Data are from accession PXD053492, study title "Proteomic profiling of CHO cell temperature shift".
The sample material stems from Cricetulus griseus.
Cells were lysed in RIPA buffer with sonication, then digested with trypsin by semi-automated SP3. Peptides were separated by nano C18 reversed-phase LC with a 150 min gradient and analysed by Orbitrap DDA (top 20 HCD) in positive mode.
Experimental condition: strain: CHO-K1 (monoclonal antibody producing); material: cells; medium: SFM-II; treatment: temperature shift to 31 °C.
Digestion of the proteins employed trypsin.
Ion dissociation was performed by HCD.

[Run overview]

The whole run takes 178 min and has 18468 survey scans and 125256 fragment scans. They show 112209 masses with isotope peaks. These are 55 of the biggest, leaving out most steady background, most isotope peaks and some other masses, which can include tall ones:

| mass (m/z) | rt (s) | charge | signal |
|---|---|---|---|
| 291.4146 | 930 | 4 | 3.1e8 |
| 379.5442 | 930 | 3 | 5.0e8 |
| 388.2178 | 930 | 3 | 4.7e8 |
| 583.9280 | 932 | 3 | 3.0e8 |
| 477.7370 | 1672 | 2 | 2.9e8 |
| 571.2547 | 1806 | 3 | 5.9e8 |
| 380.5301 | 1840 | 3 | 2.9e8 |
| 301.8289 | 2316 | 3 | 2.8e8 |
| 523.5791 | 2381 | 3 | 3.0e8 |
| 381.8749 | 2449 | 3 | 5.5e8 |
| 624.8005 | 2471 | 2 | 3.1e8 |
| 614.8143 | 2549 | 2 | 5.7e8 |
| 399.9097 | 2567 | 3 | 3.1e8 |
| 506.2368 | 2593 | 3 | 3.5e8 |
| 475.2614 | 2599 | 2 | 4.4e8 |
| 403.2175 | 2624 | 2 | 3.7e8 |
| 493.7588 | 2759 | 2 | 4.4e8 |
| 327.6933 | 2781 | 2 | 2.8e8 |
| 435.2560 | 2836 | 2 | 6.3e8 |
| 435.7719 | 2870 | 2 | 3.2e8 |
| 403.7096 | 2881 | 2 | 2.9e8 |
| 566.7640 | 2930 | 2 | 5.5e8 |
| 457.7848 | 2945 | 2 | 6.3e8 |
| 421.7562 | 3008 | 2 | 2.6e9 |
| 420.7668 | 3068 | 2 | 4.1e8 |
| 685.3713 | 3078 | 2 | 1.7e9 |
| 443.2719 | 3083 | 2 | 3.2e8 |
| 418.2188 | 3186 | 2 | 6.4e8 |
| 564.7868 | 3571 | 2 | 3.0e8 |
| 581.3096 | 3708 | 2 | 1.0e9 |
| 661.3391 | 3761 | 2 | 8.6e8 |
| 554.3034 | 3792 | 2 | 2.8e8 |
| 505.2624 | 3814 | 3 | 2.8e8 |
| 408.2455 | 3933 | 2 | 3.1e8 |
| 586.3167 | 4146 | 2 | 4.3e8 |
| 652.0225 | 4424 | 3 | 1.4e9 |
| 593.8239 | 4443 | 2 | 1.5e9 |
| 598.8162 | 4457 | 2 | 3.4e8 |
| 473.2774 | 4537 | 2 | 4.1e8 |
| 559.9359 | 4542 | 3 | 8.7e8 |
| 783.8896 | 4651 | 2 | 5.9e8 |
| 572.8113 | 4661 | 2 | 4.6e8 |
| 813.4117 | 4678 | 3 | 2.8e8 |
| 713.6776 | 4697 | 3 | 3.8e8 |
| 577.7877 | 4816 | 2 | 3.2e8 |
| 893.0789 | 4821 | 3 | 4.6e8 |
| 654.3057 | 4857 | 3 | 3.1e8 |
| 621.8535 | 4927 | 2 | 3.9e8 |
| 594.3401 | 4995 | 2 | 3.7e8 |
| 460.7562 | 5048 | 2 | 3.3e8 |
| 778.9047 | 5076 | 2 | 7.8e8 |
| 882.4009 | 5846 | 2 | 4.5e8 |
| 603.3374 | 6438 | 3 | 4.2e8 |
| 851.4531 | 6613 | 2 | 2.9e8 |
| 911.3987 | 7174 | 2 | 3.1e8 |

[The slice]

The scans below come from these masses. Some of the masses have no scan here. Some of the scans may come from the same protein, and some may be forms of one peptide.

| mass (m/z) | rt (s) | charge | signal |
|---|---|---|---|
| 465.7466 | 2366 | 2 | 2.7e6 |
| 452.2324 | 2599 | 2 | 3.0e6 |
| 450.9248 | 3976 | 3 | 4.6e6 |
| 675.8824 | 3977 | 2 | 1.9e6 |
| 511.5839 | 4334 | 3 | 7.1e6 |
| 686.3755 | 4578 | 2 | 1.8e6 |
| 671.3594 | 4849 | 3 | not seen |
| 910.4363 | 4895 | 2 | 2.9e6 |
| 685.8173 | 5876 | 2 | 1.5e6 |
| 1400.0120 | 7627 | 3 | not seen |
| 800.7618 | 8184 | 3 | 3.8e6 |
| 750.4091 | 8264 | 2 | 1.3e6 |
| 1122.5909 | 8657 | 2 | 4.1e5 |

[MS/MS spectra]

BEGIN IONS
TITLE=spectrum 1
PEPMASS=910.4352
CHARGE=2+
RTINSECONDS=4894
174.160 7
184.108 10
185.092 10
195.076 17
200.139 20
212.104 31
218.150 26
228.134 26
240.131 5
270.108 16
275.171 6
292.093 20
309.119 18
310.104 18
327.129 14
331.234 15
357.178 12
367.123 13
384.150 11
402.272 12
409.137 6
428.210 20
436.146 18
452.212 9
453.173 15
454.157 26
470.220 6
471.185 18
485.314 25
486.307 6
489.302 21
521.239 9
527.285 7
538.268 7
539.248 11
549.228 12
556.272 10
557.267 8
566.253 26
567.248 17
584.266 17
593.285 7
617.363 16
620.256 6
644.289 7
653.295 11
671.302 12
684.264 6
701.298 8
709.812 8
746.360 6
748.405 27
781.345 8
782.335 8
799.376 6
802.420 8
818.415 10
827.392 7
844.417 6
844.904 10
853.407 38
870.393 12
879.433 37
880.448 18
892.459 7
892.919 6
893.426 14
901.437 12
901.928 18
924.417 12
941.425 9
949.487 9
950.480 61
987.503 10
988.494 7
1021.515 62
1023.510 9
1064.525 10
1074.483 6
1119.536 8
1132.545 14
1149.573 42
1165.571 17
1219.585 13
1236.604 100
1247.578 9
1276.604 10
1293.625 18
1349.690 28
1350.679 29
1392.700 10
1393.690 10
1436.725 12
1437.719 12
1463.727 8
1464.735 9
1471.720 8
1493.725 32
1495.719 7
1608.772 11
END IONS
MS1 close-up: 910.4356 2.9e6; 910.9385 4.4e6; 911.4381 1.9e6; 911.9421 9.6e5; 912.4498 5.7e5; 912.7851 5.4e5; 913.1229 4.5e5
ID: NPDGSLSQAAMMQSALAK (confident, 99%)
Fragment matches: y2 218.150; y3 331.234; y4 402.272; y5 489.302; y6 617.363; y7 748.405; y8 879.433; y9 950.480; y10 1021.515; y11 1149.573; y12 1236.604; y13 1349.690; y14 1436.725; y15 1493.725; y16 1608.772; y17²⁺ 853.407; b2 212.104; b3 327.129; b4 384.150; b5 471.185; b6 584.266; b7 671.302; b9 870.393; b10 941.425; y2-H2O 200.139; y11-NH3 1132.545; y12-NH3 1219.585; y17-H2O²⁺ 844.417; y17-NH3²⁺ 844.904; b2-NH3 195.076; b3-H2O 309.119; b3-NH3 310.104; b4-NH3 367.123; b5-H2O 453.173; b5-NH3 454.157; b6-H2O 566.253; b6-NH3 567.248; b7-H2O 653.295; b8-H2O 781.345; b8-NH3 782.335; b10-NH3 924.417; a2 184.108; a6 556.272; parent-H2O²⁺ 901.437; parent-NH3²⁺ 901.928; internal-PDG 270.108; y14 M+1 1437.719
Another precursor seems to contribute: NLEAVQTDFSTEPLQK (2+, m/z 910.45): b2 228.134; y2 275.171; b3 357.178; b5 527.285; y9 1064.525; y10 1165.571; y11 1293.625; y12 1392.700; y13 1463.727

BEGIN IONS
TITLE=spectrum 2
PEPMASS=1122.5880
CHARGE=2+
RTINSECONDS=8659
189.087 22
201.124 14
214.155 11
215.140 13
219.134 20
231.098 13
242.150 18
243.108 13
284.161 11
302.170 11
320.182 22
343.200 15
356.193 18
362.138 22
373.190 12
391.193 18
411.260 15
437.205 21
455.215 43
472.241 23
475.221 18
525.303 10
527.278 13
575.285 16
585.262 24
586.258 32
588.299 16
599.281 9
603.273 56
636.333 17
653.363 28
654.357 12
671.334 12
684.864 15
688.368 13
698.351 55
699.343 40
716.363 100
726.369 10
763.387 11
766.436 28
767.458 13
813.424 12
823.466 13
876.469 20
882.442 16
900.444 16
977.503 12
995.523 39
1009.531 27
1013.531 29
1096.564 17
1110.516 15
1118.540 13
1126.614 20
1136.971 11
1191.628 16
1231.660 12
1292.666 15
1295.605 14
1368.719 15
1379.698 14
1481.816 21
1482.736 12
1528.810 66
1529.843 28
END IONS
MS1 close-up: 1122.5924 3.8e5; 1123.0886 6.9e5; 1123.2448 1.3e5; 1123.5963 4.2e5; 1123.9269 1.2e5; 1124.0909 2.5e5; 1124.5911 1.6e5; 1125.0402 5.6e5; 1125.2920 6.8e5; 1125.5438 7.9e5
ID: QLTEMLPSILNQLGADSLTSL (confident, 99%)
Fragment matches: y2 219.134; y3 320.182; y8 763.387; y9 876.469; y12 1231.660; y15 1528.810; b2 242.150; b3 343.200; b4 472.241; b5 603.273; b6 716.363; b7 813.424; b8 900.444; b9 1013.531; b10 1126.614; b12 1368.719; b13 1481.816; y2-H2O 201.124; y3-H2O 302.170; b4-NH3 455.215; b5-H2O 585.262; b5-NH3 586.258; b6-H2O 698.351; b6-NH3 699.343; b8-H2O 882.442; b9-H2O 995.523; a2 214.155; a5 575.285; a6 688.368; internal-TS 189.087; internal-LT 215.140; internal-TE 231.098; internal-NQ 243.108; internal-LNQ 356.193; internal-TEM 362.138; internal-LPSI 411.260; internal-LTEM 475.221; internal-PSILN 525.303; internal-PSILNQ 653.363

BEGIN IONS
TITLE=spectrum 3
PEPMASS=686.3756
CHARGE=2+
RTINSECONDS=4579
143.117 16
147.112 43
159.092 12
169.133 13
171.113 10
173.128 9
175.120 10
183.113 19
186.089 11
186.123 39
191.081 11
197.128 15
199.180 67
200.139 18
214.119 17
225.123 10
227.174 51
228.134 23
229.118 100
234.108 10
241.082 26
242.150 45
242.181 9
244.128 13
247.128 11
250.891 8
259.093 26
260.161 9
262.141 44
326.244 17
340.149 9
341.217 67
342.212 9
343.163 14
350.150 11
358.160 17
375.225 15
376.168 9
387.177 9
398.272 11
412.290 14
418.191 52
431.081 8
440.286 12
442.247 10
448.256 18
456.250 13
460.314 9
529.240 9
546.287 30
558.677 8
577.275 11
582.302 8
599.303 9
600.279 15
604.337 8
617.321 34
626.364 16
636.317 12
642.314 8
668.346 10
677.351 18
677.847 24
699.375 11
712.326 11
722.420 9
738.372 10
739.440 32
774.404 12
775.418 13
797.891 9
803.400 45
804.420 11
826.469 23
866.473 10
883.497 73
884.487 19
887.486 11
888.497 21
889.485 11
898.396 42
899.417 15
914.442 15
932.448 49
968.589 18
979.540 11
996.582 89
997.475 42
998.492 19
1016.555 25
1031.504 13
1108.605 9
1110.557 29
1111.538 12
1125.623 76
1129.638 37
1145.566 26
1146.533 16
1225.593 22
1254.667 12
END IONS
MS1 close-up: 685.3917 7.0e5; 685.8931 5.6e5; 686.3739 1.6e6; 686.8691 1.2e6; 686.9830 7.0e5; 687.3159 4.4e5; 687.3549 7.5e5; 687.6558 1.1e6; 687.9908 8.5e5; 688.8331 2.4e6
ID: KLGVNNISGIEEV (confident, 99%)
Fragment matches: y2 247.128; y3 376.168; y5 546.287; b2 242.181; b4 398.272; b6 626.364; b7 739.440; b8 826.469; b9 883.497; b9²⁺ 442.247; b10 996.582; b11 1125.623; b12 1254.667; y2-H2O 229.118; y3-H2O 358.160; b7-NH3 722.420; b9-NH3 866.473; b10-NH3 979.540; b11-NH3 1108.605; a10 968.589

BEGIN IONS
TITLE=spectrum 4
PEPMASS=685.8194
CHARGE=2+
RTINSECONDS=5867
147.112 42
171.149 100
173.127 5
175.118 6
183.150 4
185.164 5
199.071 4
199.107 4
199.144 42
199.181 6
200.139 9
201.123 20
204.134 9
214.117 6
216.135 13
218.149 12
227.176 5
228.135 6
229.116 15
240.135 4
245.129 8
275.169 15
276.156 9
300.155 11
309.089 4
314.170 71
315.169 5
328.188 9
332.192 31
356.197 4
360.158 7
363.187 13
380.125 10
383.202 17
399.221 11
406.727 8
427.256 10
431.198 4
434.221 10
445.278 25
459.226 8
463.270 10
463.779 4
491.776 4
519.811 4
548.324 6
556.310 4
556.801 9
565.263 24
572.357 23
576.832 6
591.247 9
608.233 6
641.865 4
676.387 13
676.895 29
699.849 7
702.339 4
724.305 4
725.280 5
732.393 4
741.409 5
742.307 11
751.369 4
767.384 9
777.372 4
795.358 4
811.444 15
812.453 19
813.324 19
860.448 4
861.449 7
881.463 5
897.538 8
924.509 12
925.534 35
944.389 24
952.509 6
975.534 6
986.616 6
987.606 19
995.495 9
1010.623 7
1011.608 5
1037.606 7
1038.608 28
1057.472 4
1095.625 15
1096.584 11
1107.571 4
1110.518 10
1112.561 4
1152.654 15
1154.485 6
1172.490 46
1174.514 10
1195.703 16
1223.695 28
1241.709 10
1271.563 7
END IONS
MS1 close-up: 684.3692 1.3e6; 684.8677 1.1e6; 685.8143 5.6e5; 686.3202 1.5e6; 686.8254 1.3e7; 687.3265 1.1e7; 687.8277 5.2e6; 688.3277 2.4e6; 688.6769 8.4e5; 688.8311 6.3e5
ID: unassigned

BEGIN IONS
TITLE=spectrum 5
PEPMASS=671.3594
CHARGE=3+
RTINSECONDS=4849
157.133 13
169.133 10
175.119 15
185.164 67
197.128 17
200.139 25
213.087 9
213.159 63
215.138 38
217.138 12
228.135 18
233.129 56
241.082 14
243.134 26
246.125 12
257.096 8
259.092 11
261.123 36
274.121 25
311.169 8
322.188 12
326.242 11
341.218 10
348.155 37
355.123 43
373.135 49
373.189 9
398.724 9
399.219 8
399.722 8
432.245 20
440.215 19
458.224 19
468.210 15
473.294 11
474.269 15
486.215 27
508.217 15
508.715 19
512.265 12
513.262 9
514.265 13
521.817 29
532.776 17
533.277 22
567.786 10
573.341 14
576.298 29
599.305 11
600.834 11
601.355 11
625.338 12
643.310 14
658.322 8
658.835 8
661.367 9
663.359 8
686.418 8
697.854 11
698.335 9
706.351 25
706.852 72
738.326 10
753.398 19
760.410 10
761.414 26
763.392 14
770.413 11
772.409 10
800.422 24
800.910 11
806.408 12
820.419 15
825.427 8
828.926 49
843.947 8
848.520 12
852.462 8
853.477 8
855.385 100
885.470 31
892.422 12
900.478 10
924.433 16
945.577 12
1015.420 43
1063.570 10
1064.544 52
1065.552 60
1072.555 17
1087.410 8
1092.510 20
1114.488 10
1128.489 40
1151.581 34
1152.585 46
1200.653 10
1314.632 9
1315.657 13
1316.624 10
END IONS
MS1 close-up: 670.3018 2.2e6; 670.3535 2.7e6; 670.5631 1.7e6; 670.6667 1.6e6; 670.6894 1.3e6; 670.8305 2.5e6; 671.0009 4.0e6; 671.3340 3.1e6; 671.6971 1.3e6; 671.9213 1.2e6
ID: ELLGGQDVKEEQLVEAVR (fairly confident, 90%)
Fragment matches: y1 175.119; y4 474.269; y5 573.341; y6 686.418; y9 1072.555; y10 1200.653; y10²⁺ 600.834; y14²⁺ 800.422; y15²⁺ 828.926; y16²⁺ 885.470; b2 243.134; y13-NH3²⁺ 763.392; y15-NH3²⁺ 820.419; b15-H2O²⁺ 825.427; a2 215.138
Another precursor seems to contribute: LVIC[+57.0215]PDEGFYK (2+, m/z 670.83): b2 213.159; b3 326.242; y4 514.265; y5 643.310; y7 855.385; y8 1015.420

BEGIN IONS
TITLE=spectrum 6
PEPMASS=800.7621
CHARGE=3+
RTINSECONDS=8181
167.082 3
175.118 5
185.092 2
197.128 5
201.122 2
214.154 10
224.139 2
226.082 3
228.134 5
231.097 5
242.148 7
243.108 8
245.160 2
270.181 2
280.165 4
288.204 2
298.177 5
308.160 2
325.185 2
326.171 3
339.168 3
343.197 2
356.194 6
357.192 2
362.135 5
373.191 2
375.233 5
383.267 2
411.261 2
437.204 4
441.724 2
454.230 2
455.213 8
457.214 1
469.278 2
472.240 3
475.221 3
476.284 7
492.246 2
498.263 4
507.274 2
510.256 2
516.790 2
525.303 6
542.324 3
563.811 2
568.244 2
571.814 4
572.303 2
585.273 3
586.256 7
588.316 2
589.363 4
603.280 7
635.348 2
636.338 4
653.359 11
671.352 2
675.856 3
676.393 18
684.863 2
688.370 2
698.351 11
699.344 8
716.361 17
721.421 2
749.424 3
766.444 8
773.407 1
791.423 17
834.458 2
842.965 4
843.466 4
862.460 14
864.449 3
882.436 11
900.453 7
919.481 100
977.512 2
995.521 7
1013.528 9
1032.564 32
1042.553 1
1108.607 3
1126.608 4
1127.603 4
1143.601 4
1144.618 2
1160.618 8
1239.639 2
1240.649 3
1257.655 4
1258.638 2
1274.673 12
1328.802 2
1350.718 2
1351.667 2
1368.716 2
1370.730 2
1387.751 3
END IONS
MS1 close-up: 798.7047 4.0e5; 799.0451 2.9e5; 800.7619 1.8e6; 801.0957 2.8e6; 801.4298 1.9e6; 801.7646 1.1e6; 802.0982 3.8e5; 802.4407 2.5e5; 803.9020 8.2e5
Against scan 2, this peptide measures about 156.10 Da heavier. Shared peaks include scan 2's b3, b4, b5, b6, b8, b9, b10 and b12. Shifted by that mass: that scan's y2 to 375.233 (y3 here), y3 to 476.284 (y4 here), y8 to 919.481 (y9 here), y9 to 1032.564 (y10 here), y12 to 1387.751 (y13 here).
ID: QLTEMLPSILNQLGADSLTSLR (confident, 99%)
Fragment matches: y1 175.118; y2 288.204; y3 375.233; y4 476.284; y5 589.363; y6 676.393; y7 791.423; y8 862.460; y9 919.481; y10 1032.564; y10²⁺ 516.790; y11 1160.618; y12 1274.673; y13 1387.751; y16²⁺ 842.965; b2 242.148; b3 343.197; b4 472.240; b5 603.280; b6 716.361; b8 900.453; b9 1013.528; b10 1126.608; b11 1240.649; b12 1368.716; y7-H2O 773.407; y11-NH3 1143.601; y11-H2O²⁺ 571.814; y11-NH3²⁺ 572.303; y12-NH3 1257.655; y13-NH3 1370.730; y16-NH3²⁺ 834.458; y21-H2O²⁺ 1127.603; b2-H2O 224.139; b3-H2O 325.185; b3-NH3 326.171; b4-H2O 454.230; b4-NH3 455.213; b5-H2O 585.273; b5-NH3 586.256; b6-H2O 698.351; b6-NH3 699.344; b8-H2O 882.436; b9-H2O 995.521; b10-H2O 1108.607; b12-H2O 1350.718; a2 214.154; a6 688.370; internal-PS-H2O 167.082; internal-PS 185.092; internal-SI 201.122; internal-LN 228.134; internal-TE 231.097; internal-NQ 243.108; internal-LPS-H2O 280.165; internal-LPS 298.177; internal-LNQ 356.194; internal-TEM 362.135; internal-LPSI 411.261; internal-ILNQ 469.278; internal-LTEM 475.221; internal-PSILN 525.303; internal-PSILNQ 653.359; y16²⁺ M+1 843.466

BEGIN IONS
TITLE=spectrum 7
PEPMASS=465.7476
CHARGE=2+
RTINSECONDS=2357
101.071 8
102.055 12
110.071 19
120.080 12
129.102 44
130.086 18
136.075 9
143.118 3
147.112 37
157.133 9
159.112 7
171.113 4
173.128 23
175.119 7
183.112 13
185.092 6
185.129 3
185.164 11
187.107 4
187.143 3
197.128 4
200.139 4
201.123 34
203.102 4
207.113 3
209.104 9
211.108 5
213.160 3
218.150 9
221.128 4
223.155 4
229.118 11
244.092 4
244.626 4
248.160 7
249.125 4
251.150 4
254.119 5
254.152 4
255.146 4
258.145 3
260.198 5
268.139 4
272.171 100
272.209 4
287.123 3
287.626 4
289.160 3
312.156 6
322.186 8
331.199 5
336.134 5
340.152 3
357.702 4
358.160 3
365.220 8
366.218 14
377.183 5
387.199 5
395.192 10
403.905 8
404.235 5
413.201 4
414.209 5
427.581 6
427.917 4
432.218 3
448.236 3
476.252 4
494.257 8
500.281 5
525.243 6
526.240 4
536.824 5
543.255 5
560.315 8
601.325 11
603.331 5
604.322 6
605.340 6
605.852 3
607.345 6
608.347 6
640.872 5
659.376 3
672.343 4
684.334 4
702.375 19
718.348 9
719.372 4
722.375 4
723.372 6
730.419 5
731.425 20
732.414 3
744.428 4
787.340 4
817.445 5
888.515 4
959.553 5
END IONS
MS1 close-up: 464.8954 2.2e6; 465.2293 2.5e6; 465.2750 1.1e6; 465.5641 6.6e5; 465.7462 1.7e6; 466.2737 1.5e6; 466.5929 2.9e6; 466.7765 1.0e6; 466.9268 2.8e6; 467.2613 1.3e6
ID: EVTTIDPR (confident, 99%)
Fragment matches: y1 175.119; y2 272.171; y3 387.199; y4 500.281; y5 601.325; y6 702.375; b2 229.118; y2-NH3 255.146; b2-H2O 211.108; b3-H2O 312.156; b4-H2O 413.201; a1 102.055; a2 201.123
Another precursor seems to contribute: EREQQDLEFAK (3+, m/z 464.90): y1 147.112; y2 218.150; y3 365.220; y4 494.257; b4 543.255; y5 607.345; y6 722.375

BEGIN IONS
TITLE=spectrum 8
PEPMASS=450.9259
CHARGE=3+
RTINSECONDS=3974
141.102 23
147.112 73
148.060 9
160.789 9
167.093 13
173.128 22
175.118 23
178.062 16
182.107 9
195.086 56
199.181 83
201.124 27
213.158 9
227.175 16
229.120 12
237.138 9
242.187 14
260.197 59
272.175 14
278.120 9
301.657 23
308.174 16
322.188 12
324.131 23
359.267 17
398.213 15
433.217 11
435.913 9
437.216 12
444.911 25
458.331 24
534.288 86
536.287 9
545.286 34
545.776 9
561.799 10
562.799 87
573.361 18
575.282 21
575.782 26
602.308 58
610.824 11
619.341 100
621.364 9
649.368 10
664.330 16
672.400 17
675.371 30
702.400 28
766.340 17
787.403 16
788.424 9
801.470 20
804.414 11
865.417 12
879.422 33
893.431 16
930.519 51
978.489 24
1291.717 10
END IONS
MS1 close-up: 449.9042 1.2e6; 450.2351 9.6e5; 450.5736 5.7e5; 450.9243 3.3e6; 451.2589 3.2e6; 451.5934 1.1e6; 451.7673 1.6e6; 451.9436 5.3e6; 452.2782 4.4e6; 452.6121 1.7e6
ID: LLGHEVEDVVIK (confident, 99%)
Fragment matches: y1 147.112; y2 260.197; y3 359.267; y4 458.331; y5 573.361; y6 702.400; y7 801.470; y8 930.519; y9²⁺ 534.288; y10²⁺ 562.799; y11²⁺ 619.341; b2 227.175; b6 649.368; b8 893.431; y2-H2O 242.187; y11-NH3²⁺ 610.824; a2 199.181; internal-GH-CO 167.093; internal-GH 195.086; internal-EV-CO 201.124; internal-VI 213.158; internal-EV 229.120; internal-GHE 324.131; internal-LGHE 437.216

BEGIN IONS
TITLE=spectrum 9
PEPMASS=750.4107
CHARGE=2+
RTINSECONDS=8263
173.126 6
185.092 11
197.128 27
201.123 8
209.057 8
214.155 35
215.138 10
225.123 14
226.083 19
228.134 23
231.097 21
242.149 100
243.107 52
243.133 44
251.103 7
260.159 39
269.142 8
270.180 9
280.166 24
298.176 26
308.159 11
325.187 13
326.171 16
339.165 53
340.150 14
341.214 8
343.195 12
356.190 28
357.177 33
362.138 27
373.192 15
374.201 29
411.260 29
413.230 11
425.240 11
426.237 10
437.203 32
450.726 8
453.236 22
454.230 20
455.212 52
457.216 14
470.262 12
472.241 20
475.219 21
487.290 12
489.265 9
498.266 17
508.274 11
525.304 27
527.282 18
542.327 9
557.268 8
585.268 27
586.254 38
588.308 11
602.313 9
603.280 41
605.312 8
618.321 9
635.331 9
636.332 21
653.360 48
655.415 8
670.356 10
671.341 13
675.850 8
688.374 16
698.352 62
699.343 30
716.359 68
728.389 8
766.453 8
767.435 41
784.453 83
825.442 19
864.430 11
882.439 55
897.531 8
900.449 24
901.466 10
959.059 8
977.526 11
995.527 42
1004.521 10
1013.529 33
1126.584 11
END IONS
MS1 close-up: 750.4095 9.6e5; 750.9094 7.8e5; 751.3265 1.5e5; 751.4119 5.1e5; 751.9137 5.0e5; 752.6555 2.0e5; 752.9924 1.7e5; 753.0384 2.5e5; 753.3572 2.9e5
Compared with scan 2, the neutral mass is about 744.35 Da lighter. Recurring here: scan 2's b2, b3, b4, b5, b6, b8 and b9. Shifted by that mass: that scan's y15 to 784.453 (y7 here).
ID: QLTEMLPSILNQL (confident, 99%)
Fragment matches: y2 260.159; y3 374.201; y4 487.290; y7 784.453; y8 897.531; b2 242.149; b3 343.195; b4 472.241; b5 603.280; b6 716.359; b8 900.449; b9 1013.529; y2-NH3 243.133; y3-H2O 356.190; y3-NH3 357.177; y4-NH3 470.262; y7-H2O 766.453; y7-NH3 767.435; b2-NH3 225.123; b3-H2O 325.187; b3-NH3 326.171; b4-H2O 454.230; b4-NH3 455.212; b5-H2O 585.268; b5-NH3 586.254; b6-H2O 698.352; b6-NH3 699.343; b8-H2O 882.439; b9-H2O 995.527; a2 214.155; internal-SI-CO 173.126; internal-PS 185.092; internal-LT-H2O 197.128; internal-SI 201.123; internal-LT 215.138; internal-LN 228.134; internal-TE 231.097; internal-NQ 243.107; internal-LPS-H2O 280.166; internal-LPS 298.176; internal-ILN 341.214; internal-TEM 362.138; internal-LPSI 411.260; internal-LTEM 475.219; internal-PSILN 525.304; internal-PSILNQ 653.360

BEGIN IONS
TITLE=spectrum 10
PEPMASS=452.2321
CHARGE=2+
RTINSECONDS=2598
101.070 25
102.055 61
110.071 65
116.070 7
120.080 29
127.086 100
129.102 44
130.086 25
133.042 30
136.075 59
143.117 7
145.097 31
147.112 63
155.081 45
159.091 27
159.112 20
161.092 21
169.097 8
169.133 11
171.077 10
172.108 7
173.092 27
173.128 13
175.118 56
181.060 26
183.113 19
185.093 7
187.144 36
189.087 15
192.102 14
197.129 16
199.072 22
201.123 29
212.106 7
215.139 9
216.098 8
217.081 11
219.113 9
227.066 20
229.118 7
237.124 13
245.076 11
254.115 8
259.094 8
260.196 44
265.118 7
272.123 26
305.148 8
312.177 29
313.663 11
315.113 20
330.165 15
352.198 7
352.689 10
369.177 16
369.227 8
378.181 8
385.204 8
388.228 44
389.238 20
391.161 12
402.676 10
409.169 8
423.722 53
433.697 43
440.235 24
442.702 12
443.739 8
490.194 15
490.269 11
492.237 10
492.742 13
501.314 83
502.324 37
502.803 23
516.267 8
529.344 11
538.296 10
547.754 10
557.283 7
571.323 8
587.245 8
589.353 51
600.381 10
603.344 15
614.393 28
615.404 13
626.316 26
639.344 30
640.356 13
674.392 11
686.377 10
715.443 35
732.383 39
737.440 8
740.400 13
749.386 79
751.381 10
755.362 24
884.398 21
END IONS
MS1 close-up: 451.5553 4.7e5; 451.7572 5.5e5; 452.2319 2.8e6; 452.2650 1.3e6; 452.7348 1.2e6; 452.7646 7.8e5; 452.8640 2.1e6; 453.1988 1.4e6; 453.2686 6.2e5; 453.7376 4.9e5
ID: GPC[+57.0215]SLEIK (confident, 99%)
Fragment matches: y1 147.112; y2 260.196; y3 389.238; y4 502.324; y5 589.353; y6 749.386; y7²⁺ 423.722; b2 155.081; b3 315.113; y1-H2O 129.102; y1-NH3 130.086; a2 127.086; internal-SLE 330.165; internal-C[+57.0215]SLE 490.194; internal-PC[+57.0215]SLE 587.245; immonium E 102.055; immonium C(cam) 133.042
Another precursor seems to contribute: TSTILAAAR (2+, m/z 452.27): y1 175.118; b2 189.087; y4 388.228; y5 501.314; y6 614.393; y7 715.443

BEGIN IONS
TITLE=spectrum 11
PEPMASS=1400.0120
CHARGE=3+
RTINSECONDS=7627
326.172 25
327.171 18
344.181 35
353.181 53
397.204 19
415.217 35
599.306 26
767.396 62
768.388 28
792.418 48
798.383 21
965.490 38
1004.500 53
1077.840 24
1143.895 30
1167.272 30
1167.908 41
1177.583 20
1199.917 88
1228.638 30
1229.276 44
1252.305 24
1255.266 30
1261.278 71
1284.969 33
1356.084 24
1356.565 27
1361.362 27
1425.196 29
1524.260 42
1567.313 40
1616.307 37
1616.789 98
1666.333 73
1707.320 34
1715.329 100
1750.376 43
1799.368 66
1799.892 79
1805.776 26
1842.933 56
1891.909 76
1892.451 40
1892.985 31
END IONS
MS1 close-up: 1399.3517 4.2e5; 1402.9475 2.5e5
ID: none found

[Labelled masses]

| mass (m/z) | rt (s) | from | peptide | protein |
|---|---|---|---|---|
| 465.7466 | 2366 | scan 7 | EVTTIDPR | ATP-dependent RNA helicase DHX8 (A0A8C2MST9) |
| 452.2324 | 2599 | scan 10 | GPC[+57.0215]SLEIK | Coiled-coil-helix-coiled-coil-helix domain-containing protein 2 (G3I2L7) |
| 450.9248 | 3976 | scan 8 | LLGHEVEDVVIK | Upf1 |
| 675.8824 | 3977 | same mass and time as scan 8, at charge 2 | LLGHEVEDVVIK | Upf1 |
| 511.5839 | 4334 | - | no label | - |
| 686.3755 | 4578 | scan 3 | KLGVNNISGIEEV | Transcription factor BTF3 (G3I0G1) |
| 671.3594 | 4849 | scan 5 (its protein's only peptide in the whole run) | ELLGGQDVKEEQLVEAVR | Znhit6 (rests on one peptide) |
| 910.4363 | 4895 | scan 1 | NPDGSLSQAAMMQSALAK | ATP-dependent RNA helicase DHX8 (A0A8C2MST9) |
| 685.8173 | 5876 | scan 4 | no label | - |
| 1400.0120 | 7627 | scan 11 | no label | - |
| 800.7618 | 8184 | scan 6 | QLTEMLPSILNQLGADSLTSLR | Transcription factor BTF3 (G3I0G1) |
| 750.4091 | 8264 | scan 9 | QLTEMLPSILNQL | Transcription factor BTF3 (G3I0G1) |
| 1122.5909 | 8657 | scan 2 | QLTEMLPSILNQLGADSLTSL | Transcription factor BTF3 (G3I0G1) |

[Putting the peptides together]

- Scans 1 and 7: 2 peptides of ATP-dependent RNA helicase DHX8 (A0A8C2MST9). These scans cover residues 479-496 and 1176-1183 of its 1232 residues.
- Scans 2, 3, 6 and 9: 4 peptides of Transcription factor BTF3 (I79_016847, G3I0G1). These scans cover residues 94-106 and 142-163 of its 528 residues.